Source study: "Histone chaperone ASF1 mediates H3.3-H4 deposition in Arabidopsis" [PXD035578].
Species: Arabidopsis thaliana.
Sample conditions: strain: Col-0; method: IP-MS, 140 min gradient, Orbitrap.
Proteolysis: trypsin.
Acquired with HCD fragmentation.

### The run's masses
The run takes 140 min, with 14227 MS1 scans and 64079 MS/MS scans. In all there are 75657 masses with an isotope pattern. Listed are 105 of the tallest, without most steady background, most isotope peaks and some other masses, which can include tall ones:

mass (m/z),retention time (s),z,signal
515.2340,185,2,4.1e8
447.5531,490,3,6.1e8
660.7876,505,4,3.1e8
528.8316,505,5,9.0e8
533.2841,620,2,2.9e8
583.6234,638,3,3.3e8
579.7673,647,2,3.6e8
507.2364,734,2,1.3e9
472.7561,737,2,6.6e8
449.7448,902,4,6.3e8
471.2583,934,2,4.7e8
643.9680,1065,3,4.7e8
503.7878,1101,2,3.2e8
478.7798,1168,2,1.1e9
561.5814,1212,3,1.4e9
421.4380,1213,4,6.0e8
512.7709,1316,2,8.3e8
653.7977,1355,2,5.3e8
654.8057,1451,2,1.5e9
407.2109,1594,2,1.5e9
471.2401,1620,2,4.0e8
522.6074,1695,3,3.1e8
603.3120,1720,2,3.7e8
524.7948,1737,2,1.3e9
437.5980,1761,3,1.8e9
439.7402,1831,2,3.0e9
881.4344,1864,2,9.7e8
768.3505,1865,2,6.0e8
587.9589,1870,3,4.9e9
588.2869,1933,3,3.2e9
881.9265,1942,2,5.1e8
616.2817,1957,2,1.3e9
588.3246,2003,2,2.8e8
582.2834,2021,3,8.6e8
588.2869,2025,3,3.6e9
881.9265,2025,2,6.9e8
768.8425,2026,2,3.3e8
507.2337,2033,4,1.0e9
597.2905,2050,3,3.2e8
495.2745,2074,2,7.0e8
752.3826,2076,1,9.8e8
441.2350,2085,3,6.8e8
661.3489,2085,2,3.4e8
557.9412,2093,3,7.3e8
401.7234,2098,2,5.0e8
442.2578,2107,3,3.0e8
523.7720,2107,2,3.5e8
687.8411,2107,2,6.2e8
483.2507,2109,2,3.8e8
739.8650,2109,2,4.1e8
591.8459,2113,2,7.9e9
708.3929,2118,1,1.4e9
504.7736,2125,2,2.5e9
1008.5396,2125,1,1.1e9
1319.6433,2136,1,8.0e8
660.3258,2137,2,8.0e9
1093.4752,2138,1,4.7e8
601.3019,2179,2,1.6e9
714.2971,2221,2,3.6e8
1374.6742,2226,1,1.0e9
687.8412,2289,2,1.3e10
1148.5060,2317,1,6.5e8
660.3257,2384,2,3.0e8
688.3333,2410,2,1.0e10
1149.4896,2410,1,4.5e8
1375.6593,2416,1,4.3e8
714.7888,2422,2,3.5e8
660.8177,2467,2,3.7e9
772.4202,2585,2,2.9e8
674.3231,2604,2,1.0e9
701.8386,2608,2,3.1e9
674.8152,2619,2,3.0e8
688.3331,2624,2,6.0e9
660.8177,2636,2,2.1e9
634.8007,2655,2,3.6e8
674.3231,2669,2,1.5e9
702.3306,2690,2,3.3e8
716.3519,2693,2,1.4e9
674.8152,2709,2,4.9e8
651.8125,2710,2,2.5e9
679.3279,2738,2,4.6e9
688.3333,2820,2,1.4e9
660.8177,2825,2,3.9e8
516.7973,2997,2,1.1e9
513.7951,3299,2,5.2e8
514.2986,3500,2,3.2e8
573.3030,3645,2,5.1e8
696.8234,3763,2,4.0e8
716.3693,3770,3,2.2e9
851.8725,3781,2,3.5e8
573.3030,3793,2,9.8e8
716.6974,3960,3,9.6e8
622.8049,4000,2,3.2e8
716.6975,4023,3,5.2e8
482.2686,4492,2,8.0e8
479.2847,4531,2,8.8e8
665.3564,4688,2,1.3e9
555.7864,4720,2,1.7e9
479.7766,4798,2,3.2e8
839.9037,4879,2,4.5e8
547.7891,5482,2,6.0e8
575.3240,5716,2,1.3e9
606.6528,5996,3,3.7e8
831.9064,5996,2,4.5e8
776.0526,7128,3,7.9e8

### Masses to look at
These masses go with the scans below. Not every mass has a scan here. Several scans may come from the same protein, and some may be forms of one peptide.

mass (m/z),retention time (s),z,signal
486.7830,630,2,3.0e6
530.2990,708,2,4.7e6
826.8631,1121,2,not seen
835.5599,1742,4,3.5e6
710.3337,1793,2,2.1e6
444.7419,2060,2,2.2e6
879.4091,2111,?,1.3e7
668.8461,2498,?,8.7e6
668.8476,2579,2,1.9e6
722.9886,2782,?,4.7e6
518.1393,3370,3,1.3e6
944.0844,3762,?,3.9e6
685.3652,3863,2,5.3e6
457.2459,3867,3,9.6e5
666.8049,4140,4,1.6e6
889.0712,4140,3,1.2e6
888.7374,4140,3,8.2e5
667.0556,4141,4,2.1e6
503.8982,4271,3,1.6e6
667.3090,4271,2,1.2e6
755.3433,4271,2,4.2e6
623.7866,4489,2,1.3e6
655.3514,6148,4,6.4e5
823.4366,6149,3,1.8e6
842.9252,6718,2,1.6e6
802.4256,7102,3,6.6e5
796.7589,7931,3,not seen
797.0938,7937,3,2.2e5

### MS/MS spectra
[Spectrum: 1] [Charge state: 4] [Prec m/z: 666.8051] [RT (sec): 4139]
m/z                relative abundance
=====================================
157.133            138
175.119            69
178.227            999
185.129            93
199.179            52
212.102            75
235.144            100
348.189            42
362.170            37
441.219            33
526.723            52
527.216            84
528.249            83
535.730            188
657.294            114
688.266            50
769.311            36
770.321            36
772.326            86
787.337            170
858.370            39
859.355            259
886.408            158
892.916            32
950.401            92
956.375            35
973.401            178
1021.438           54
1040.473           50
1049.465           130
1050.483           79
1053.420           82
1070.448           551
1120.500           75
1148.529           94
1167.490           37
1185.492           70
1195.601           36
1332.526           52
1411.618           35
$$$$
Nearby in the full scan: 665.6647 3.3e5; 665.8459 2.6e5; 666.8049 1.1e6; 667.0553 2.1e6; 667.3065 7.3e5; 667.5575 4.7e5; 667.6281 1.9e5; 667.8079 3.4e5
Explained peaks:
* 1070.448 = y9
* 859.355 = y7
* 535.730 = y9++
* 973.401 = y8
* 157.133 = a2
* 657.294 = y5
* 185.129 = b2
* 772.326 = y6
* 527.216 = y9-NH3++
* 528.249 = y4
* 1053.420 = y9-NH3
* 212.102 = int PN
* 1185.492 = y10
* 175.119 = y1
* 1332.526 = y11
* 526.723 = y9-H2O++
* 348.189 = b3
* 362.170 = int VFD
* 956.375 = y8-NH3
* 441.219 = y3
Best candidate: LAYVNGSHEYVVFDPNSDESHER, secure, 99%

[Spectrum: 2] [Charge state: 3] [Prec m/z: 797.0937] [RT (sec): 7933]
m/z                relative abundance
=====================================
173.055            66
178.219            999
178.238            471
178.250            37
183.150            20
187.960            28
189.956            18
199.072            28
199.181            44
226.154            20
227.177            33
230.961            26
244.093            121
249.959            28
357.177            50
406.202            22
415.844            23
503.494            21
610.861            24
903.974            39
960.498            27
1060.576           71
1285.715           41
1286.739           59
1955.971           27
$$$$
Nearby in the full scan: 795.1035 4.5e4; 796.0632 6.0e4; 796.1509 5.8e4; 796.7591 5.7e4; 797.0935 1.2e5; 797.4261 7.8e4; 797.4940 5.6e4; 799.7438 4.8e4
Explained peaks:
* 244.093 = b3
* 1060.576 = y9
* 173.055 = b2
* 357.177 = b4
* 1285.715 = y11
Best candidate: DGAILLFNGSDPKPVSIWTVMK isolated at M+1, uncertain, 55% or other, uncertain, 45%

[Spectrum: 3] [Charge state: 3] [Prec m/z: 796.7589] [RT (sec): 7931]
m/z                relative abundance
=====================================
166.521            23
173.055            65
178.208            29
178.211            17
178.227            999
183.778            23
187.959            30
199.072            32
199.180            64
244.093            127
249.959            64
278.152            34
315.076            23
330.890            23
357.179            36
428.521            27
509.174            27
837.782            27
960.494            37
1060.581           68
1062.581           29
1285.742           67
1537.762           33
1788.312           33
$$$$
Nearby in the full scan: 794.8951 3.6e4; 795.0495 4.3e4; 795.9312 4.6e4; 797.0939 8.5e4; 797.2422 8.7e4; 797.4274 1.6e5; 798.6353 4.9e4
Explained peaks:
* 244.093 = b3
* 1060.581 = y9
* 1285.742 = y11
* 173.055 = b2
* 357.179 = b4
* 278.152 = y2
Best candidate: DGAILLFNGSDPKPVSIWTVMK, probable, 90%

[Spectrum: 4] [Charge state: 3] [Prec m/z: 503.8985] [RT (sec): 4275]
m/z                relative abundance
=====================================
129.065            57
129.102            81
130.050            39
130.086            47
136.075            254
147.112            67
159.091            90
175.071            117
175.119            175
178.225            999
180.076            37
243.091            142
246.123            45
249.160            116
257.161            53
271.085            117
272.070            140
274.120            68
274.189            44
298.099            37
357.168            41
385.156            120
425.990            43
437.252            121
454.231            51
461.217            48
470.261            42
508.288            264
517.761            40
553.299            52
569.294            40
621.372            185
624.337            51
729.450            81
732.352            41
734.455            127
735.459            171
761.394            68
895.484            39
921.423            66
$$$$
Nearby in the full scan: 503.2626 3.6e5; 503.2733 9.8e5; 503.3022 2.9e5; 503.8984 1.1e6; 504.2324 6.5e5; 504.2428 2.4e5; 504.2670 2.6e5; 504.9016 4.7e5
Explained peaks:
* 136.075 = imm Y
* 175.071 = a2
* 159.091 = imm W
* 129.102 = y1-H2O
* 761.394 = y7
* 147.112 = y1
* 921.423 = y8
* 553.299 = y5
* 624.337 = y6
* 454.231 = y4
* 461.217 = y8++
* 130.086 = y1-NH3
* 517.761 = y9++
Best candidate: DSSWIC(+57.02)HAVGSYK, secure, 99%

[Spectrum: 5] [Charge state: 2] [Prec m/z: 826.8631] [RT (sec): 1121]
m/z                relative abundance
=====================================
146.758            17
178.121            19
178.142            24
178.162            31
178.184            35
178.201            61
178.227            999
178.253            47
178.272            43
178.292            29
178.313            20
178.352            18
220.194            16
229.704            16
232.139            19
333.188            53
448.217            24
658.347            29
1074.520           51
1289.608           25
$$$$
Explained peaks:
* 333.188 = y3
* 1074.520 = y10
* 658.347 = y6
* 1289.608 = y12
* 448.217 = y4
* 232.139 = y2
Best candidate: SEM(+15.99)SQSQNSPIDTGR, probable, 90%

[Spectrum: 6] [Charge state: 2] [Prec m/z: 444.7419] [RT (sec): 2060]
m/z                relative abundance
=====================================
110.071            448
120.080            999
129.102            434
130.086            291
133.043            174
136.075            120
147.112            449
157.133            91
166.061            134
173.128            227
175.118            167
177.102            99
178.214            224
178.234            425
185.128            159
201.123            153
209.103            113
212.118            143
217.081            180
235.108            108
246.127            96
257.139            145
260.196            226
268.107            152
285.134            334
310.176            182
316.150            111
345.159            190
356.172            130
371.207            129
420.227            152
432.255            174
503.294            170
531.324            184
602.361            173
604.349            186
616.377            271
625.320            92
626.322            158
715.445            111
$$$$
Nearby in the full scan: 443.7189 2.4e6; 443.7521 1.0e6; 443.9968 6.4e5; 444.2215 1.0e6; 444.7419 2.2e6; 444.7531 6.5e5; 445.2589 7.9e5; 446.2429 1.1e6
Explained peaks:
* 120.080 = imm F
* 147.112 = y1
* 110.071 = imm H
* 129.102 = y1-H2O
* 285.134 = b2
* 130.086 = y1-NH3
* 260.196 = y2
* 345.159 = int ALC(+57.02)
* 604.349 = y5
* 133.043 = imm C(cam)
* 185.128 = int AL
* 420.227 = y3
* 257.139 = a2
* 356.172 = b3
* 371.207 = y6++
* 209.103 = int HA
* 157.133 = int AL-CO
Best candidate: FHALC(+57.02)LK, secure, 99%

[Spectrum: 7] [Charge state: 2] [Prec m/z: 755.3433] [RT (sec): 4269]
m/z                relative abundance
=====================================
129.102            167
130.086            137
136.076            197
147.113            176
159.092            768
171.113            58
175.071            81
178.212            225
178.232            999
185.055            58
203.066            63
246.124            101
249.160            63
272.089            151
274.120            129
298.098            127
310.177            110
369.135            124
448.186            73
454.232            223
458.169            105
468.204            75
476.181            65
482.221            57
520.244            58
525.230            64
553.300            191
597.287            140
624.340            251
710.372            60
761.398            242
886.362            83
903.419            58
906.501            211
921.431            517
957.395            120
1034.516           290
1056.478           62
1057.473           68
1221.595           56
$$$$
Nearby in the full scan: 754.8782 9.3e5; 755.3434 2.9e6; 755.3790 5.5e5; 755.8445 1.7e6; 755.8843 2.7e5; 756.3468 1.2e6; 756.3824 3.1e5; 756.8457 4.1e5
Same neutral mass as scan 4, at another charge and at about the same time. The peaks in common include scan 4's y1, y4, y5, y6, y7 and y8.
Explained peaks:
* 159.092 = imm W
* 921.431 = y8
* 1034.516 = y9
* 624.340 = y6
* 761.398 = y7
* 454.232 = y4
* 136.076 = imm Y
* 553.300 = y5
* 147.113 = y1
* 129.102 = y1-H2O
* 272.089 = b3-H2O
* 130.086 = y1-NH3
* 274.120 = int SW
* 298.098 = int C(+57.02)H
* 369.135 = int C(+57.02)HA
* 957.395 = b8
* 310.177 = y2
* 458.169 = b4-H2O
* 246.124 = int SW-CO
* 886.362 = b7
* 175.071 = a2
* 468.204 = int C(+57.02)HAV
* 448.186 = a4
* 476.181 = b4
* 203.066 = b2
* 903.419 = y8-H2O
* 171.113 = int AV
* 185.055 = b2-H2O
* 482.221 = int IC(+57.02)HA
Best candidate: DSSWIC(+57.02)HAVGSYK, secure, 99%

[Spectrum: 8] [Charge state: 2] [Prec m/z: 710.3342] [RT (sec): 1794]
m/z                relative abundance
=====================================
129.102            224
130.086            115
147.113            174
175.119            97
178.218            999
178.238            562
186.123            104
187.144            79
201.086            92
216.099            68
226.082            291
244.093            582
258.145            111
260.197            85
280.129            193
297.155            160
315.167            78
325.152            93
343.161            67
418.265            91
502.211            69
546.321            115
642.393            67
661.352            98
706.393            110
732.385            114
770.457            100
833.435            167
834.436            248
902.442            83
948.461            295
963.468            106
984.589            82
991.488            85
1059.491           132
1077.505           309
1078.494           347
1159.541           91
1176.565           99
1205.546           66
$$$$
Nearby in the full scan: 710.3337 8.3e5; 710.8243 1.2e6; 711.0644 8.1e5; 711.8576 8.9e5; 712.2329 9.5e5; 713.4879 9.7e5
Explained peaks:
* 244.093 = b2
* 1077.505 = y10
* 948.461 = y9
* 226.082 = b2-H2O
* 129.102 = y1-H2O
* 147.113 = y1
* 833.435 = y8
* 1059.491 = y10-H2O
* 546.321 = y5
* 130.086 = y1-NH3
* 732.385 = y7
* 1176.565 = y11
* 661.352 = y6
* 325.152 = b3-H2O
* 1159.541 = y11-NH3
* 418.265 = y4
* 260.197 = y2
* 315.167 = a3
* 216.099 = a2
* 343.161 = b3
Best candidate: ENVEDTADQSAIK, secure, 99%

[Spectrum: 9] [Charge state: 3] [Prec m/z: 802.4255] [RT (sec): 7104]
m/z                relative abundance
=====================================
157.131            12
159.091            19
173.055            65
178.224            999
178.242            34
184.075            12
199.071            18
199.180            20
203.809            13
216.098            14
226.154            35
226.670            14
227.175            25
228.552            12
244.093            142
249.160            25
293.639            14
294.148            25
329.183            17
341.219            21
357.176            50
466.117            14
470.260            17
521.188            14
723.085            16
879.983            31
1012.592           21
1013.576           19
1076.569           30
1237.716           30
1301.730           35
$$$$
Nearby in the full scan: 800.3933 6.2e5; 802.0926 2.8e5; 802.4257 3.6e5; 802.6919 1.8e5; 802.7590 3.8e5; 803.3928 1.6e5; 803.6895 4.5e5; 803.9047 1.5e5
Explained peaks:
* 244.093 = b3
* 173.055 = b2
* 357.176 = b4
* 1301.730 = y11
* 1076.569 = y9
* 294.148 = y2
* 159.091 = imm W
* 329.183 = a4
* 470.260 = b5
* 216.098 = a3
Best candidate: DGAILLFNGSDPKPVSIWTVM(+15.99)K isolated at M+1, probable, 85% or other, outside chance, 15%

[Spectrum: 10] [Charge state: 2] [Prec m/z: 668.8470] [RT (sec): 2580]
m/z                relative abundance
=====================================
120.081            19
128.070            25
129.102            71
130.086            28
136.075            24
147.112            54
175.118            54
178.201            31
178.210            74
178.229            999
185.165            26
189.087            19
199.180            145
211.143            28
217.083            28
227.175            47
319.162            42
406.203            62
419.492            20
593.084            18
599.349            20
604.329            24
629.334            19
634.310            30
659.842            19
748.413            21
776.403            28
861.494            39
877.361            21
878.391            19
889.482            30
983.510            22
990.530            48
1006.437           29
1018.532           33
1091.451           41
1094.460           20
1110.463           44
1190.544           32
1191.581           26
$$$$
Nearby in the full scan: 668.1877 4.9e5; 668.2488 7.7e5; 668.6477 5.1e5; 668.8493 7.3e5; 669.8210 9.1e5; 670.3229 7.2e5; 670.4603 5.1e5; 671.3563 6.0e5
Explained peaks:
* 129.102 = y1-H2O
* 147.112 = y1
* 990.530 = a10
* 319.162 = y3
* 861.494 = a9
* 1018.532 = b10
* 889.482 = b9
* 130.086 = y1-NH3
* 776.403 = b8
* 748.413 = a8
* 659.842 = precursor-H2O++
* 120.081 = imm F
* 629.334 = b7
Best candidate: ARGGSISFLEGDK, probable, 85% or other, outside chance, 15%

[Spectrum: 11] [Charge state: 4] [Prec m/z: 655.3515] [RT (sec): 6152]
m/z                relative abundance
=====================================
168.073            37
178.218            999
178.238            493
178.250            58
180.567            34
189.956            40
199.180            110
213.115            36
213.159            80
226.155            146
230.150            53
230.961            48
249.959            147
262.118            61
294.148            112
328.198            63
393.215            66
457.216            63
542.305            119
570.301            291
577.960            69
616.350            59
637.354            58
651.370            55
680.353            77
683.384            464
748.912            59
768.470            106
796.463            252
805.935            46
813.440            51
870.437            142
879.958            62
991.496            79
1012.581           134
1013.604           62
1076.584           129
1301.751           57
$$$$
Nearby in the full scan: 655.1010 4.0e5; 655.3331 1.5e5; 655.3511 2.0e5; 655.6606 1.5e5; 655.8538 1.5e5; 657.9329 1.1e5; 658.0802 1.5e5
Explained peaks:
* 683.384 = b7
* 570.301 = b6
* 796.463 = b8
* 1012.581 = y9-CH4SO
* 1076.584 = y9
* 542.305 = a6
* 294.148 = y2
* 768.470 = a8
* 680.353 = y5
* 393.215 = y3
* 457.216 = b5
* 616.350 = y5-CH4SO
* 1301.751 = y11
* 651.370 = y11++
* 230.150 = y2-CH4SO
Best candidate: GRDGAILLFNGSDPKPVSIWTVM(+15.99)K isolated at M+1, probable, 90%

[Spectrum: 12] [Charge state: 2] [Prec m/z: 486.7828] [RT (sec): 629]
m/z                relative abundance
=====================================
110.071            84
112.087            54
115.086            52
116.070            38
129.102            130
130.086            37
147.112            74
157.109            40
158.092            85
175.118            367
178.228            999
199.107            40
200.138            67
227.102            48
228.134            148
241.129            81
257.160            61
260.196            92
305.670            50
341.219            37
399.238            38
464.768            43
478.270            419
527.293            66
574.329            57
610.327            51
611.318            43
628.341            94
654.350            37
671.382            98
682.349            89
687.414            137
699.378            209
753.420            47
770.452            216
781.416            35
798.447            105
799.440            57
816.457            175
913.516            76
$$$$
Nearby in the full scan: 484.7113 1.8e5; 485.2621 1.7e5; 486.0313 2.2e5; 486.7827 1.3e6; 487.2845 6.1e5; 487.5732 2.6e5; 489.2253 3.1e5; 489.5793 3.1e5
Explained peaks:
* 478.270 = precursor-NH3++
* 175.118 = y1
* 770.452 = a7
* 699.378 = b6
* 816.457 = y7
* 687.414 = y6
* 798.447 = b7
* 671.382 = a6
* 628.341 = b5
* 682.349 = b6-NH3
* 158.092 = y1-NH3
* 527.293 = b4
* 257.160 = y2-NH3
* 574.329 = y5
* 112.087 = imm R-NH3
* 610.327 = b5-H2O
* 305.670 = b5-H2O++
* 611.318 = b5-NH3
* 157.109 = y1-H2O
* 399.238 = b3
* 781.416 = b7-NH3
Best candidate: REIQTAVR, secure, 99%

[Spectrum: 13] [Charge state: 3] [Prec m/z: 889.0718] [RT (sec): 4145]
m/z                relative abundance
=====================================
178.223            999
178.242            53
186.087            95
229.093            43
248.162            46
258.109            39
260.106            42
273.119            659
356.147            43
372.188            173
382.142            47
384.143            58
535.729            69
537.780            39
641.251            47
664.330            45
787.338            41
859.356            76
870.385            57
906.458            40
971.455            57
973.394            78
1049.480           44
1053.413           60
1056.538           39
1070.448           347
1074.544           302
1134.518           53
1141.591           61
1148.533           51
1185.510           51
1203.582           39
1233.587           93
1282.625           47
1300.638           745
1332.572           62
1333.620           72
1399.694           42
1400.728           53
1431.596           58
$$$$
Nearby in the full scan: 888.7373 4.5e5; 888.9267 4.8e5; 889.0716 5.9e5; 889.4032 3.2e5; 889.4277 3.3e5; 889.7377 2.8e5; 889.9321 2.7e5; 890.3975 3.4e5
Explained peaks:
* 1070.448 = y9
* 1233.587 = b11
* 973.394 = y8
* 859.356 = y7
* 535.729 = y9++
* 1053.413 = y9-NH3
* 971.455 = b9
* 1134.518 = b10
Best candidate: LAYVNGSHEYVVFDPNSDESHER isolated at M+1, probable, 90%

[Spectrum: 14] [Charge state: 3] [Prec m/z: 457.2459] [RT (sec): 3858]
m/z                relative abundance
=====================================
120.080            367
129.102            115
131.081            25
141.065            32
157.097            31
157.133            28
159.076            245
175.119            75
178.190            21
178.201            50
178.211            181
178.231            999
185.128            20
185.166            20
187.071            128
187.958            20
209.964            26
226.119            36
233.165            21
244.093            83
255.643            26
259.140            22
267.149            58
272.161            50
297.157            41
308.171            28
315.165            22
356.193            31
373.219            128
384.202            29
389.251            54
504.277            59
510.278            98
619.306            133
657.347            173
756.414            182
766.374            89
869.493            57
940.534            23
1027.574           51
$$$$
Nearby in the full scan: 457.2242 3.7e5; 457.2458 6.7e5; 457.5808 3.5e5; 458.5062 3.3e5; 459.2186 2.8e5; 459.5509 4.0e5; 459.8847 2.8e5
Explained peaks:
* 120.080 = imm F
* 159.076 = a2
* 756.414 = y6
* 657.347 = y5
* 187.071 = b2
* 373.219 = y3
* 129.102 = int GV-CO
* 510.278 = y4
* 244.093 = b3
* 175.119 = y1
* 869.493 = y7
* 1027.574 = y9
* 272.161 = int SAI
* 157.097 = int GV
* 356.193 = y3-NH3
* 384.202 = int VFH
* 157.133 = int AI-CO
* 255.643 = y4++
* 940.534 = y8
* 259.140 = y2-NH3
* 315.165 = int AGVS
* 185.128 = int AI
Best candidate: DAGVSAIVFHPTR, secure, 99%

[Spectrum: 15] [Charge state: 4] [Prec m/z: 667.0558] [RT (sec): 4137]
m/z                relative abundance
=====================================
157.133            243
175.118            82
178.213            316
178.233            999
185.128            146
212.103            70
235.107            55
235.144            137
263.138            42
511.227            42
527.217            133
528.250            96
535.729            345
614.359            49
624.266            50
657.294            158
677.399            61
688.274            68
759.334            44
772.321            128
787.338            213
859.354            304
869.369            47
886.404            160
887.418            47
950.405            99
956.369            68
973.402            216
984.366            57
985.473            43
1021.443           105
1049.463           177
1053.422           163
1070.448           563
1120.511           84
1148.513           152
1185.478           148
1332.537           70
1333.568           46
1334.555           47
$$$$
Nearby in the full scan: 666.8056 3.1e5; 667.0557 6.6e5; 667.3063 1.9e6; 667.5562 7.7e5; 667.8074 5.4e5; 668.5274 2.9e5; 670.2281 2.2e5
Explained peaks:
* 1070.448 = y9
* 535.729 = y9++
* 859.354 = y7
* 157.133 = a2
* 973.402 = y8
* 1053.422 = y9-NH3
* 657.294 = y5
* 1185.478 = y10
* 185.128 = b2
* 235.144 = int YV-CO
* 527.217 = y9-NH3++
* 772.321 = y6
* 528.250 = y4
* 175.118 = y1
* 212.103 = int PN
* 1332.537 = y11
* 956.369 = y8-NH3
* 235.107 = int AY
* 511.227 = y4-NH3
* 263.138 = int YV
Best candidate: LAYVNGSHEYVVFDPNSDESHER isolated at M+1, probable, 90%

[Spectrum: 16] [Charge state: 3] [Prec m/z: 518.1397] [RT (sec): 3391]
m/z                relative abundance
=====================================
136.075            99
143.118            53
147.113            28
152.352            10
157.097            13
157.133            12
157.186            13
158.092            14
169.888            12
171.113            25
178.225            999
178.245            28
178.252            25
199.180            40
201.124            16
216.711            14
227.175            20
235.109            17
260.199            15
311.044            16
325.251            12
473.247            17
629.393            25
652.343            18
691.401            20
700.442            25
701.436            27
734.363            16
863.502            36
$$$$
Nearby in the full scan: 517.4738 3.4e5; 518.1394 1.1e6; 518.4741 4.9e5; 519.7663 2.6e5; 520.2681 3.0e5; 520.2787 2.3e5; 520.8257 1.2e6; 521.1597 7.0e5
Explained peaks: none made
Best candidate: unknown

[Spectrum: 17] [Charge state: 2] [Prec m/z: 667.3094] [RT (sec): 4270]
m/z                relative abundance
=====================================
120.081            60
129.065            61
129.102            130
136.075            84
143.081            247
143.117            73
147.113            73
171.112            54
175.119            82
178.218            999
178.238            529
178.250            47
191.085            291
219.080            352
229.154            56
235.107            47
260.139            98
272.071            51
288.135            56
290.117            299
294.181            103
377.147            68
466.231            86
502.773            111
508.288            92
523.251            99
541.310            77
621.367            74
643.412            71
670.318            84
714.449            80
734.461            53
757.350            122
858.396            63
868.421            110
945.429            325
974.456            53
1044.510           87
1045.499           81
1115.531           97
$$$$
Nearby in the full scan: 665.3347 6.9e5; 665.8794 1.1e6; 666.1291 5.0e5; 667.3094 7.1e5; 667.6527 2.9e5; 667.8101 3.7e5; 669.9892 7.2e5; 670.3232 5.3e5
Explained peaks:
* 219.080 = b2
* 945.429 = y9
* 290.117 = b3
* 191.085 = a2
* 129.102 = y1-H2O
* 757.350 = y7
* 294.181 = y2
* 523.251 = y5
* 1115.531 = y11
* 466.231 = y4
* 670.318 = y6
* 147.113 = y1
* 377.147 = int FGGD
* 858.396 = y8
* 120.081 = imm F
Best candidate: SMAVSTSFGGDFK, secure, 99%

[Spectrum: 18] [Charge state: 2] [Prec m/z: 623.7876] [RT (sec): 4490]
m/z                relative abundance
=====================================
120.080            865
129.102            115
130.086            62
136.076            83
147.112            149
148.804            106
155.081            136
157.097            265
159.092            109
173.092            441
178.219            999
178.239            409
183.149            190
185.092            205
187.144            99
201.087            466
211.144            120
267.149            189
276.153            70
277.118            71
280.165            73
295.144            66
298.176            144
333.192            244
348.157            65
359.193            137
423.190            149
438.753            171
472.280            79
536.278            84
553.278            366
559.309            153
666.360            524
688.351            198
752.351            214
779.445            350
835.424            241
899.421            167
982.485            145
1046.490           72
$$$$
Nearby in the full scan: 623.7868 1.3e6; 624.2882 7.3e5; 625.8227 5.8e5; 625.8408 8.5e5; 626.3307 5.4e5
Explained peaks:
* 120.080 = imm F
* 201.087 = b2
* 173.092 = a2
* 835.424 = y7-CH4SO
* 752.351 = y6
* 688.351 = y6-CH4SO
* 899.421 = y7
* 559.309 = y5-CH4SO
* 423.190 = y3
* 147.112 = y1
* 982.485 = y8-CH4SO
* 359.193 = y3-CH4SO
* 129.102 = y1-H2O
* 536.278 = y4
* 472.280 = y4-CH4SO
* 1046.490 = y8
* 276.153 = y2
* 348.157 = b3
* 130.086 = y1-NH3
Best candidate: AEFFESLM(+15.99)EK, secure, 99%

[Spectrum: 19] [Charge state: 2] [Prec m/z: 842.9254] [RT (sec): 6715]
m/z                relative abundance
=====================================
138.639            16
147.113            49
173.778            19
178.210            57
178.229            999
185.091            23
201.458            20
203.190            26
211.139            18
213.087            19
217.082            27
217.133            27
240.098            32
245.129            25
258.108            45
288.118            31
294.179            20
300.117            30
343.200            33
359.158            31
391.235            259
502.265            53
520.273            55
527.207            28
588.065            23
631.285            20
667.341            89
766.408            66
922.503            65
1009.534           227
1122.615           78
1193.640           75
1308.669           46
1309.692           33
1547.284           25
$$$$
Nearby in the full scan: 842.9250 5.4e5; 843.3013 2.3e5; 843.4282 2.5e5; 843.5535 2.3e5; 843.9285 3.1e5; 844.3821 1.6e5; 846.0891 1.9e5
Explained peaks:
* 391.235 = y3
* 1009.534 = y9
* 667.341 = y5
* 1122.615 = y10
* 1193.640 = y11
* 766.408 = y6
* 922.503 = y8
* 520.273 = y4
* 502.265 = y4-H2O
* 147.113 = y1
* 1308.669 = y12
* 258.108 = b3-H2O
* 288.118 = int TDA
* 359.158 = b4-H2O
* 217.133 = int PF-CO
* 217.082 = int TD
* 245.129 = int PF
* 294.179 = y2
Best candidate: SSTTDALSGVVFEPFK, secure, 99%

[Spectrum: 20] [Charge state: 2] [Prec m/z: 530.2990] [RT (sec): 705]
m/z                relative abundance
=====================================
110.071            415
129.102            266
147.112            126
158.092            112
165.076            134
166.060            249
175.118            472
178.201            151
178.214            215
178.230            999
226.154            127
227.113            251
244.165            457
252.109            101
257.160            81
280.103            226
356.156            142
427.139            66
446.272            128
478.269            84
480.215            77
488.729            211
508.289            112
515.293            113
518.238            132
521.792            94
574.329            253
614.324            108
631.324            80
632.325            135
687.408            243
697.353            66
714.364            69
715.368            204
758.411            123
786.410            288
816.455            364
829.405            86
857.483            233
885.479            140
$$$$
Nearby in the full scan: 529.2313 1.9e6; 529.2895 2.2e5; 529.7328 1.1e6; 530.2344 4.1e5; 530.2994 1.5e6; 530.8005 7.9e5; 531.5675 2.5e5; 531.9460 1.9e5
Compared with scan 12, the neutral mass is about 87.03 Da heavier. Recurring here: scan 12's y1, y5, y6 and y7. Moved by the same mass: scan 12's b4 to 614.324 (b5 here), b5 to 715.368 (b6 here), b6 to 786.410 (b7 here), b7 to 885.479 (b8 here).
Explained peaks:
* 175.118 = y1
* 816.455 = y7
* 786.410 = b7
* 574.329 = y5
* 227.113 = b2-NH3
* 687.408 = y6
* 857.483 = a8
* 715.368 = b6
* 356.156 = b3-NH3
* 885.479 = b8
* 446.272 = y4
* 758.411 = a7
* 158.092 = y1-NH3
* 614.324 = b5
* 478.269 = y8-NH3++
* 257.160 = y2-NH3
* 697.353 = b6-H2O
Best candidate: SREIQTAVR, secure, 99%

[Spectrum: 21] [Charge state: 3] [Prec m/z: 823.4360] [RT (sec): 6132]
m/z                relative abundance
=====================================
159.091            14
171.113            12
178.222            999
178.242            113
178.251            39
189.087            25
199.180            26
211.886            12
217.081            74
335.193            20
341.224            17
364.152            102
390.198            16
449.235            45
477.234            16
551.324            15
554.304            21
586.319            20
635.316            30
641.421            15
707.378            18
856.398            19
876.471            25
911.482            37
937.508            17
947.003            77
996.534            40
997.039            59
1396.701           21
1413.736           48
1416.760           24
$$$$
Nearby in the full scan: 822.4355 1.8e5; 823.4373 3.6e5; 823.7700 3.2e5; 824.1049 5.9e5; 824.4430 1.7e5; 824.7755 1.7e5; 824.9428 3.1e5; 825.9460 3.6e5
Explained peaks:
* 364.152 = b3
* 947.003 = y17++
* 217.081 = b2
* 997.039 = y18++ M+1
* 1413.736 = y12
* 449.235 = y4
* 996.534 = y18++
* 911.482 = y16++
* 635.316 = y5
* 189.087 = a2
* 335.193 = y3
* 707.378 = y12++
* 477.234 = b4
* 159.091 = y3-H2O++
Best candidate: SEFLVAASHIPRPELSVWNTSK, probable, 90%

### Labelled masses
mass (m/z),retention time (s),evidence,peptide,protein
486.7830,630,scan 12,REIQTAVR,At1g07790 (or a close relative)
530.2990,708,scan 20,SREIQTAVR,At1g07790 (or a close relative)
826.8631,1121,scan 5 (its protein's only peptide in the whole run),SEM(+15.99)SQSQNSPIDTGR,ESP4 (rests on one peptide)
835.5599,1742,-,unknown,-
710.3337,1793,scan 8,ENVEDTADQSAIK,ALPHA-ADR (or a close relative)
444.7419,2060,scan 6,FHALC(+57.02)LK,ALPHA-ADR (or a close relative)
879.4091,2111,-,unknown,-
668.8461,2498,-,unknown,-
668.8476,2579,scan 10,ARGGSISFLEGDK,Uncharacterized protein At2g18900 (O64620)
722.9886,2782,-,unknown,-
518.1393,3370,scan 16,unknown,-
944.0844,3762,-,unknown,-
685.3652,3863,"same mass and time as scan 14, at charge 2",DAGVSAIVFHPTR,Uncharacterized protein At2g18900 (O64620)
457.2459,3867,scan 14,DAGVSAIVFHPTR,Uncharacterized protein At2g18900 (O64620)
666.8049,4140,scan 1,LAYVNGSHEYVVFDPNSDESHER,Uncharacterized protein At2g18900 (O64620)
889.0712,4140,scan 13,LAYVNGSHEYVVFDPNSDESHER isolated at M+1,Uncharacterized protein At2g18900 (O64620)
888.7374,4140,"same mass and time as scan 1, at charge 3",LAYVNGSHEYVVFDPNSDESHER,Uncharacterized protein At2g18900 (O64620)
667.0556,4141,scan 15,LAYVNGSHEYVVFDPNSDESHER isolated at M+1,Uncharacterized protein At2g18900 (O64620)
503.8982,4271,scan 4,DSSWIC(+57.02)HAVGSYK,Uncharacterized protein At2g18900 (O64620)
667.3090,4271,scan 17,SMAVSTSFGGDFK,Uncharacterized protein At2g18900 (O64620)
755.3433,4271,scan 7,DSSWIC(+57.02)HAVGSYK,Uncharacterized protein At2g18900 (O64620)
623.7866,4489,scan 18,AEFFESLM(+15.99)EK,Uncharacterized protein At2g18900 (O64620)
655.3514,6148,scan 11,GRDGAILLFNGSDPKPVSIWTVM(+15.99)K isolated at M+1,Uncharacterized protein At2g18900 (O64620)
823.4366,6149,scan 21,SEFLVAASHIPRPELSVWNTSK,Uncharacterized protein At2g18900 (O64620)
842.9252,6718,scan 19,SSTTDALSGVVFEPFK,FER4
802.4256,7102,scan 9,DGAILLFNGSDPKPVSIWTVM(+15.99)K isolated at M+1,Uncharacterized protein At2g18900 (O64620)
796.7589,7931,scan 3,DGAILLFNGSDPKPVSIWTVMK,Uncharacterized protein At2g18900 (O64620)
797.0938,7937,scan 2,DGAILLFNGSDPKPVSIWTVMK isolated at M+1 (uncertain),"Uncharacterized protein At2g18900 (O64620), if the peptide is right"

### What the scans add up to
- Scans 1, 3, 4, 7, 9, 10, 11, 13, 14, 15, 17, 18 and 21: 9 peptides of Uncharacterized protein At2g18900 (At2g18900, O64620). These scans cover residues 485-510, 524-536, 590-611, 664-700, 705-727 and 797-806 of its 812 residues. Scan 2 may belong here too.
- Scans 6 and 8: 2 peptides of AP-2 complex subunit alpha-1 (ALPHA-ADR, Q8LPL6). These scans cover residues 606-618 and 740-746 of its 1012 residues. Each could also come from a close relative.
- Scans 12 and 20: 2 peptides of Histone H2B.1 (At1g07790, Q9LQQ4). These scans cover residues 115-123 of its 148 residues. Each could also come from a close relative.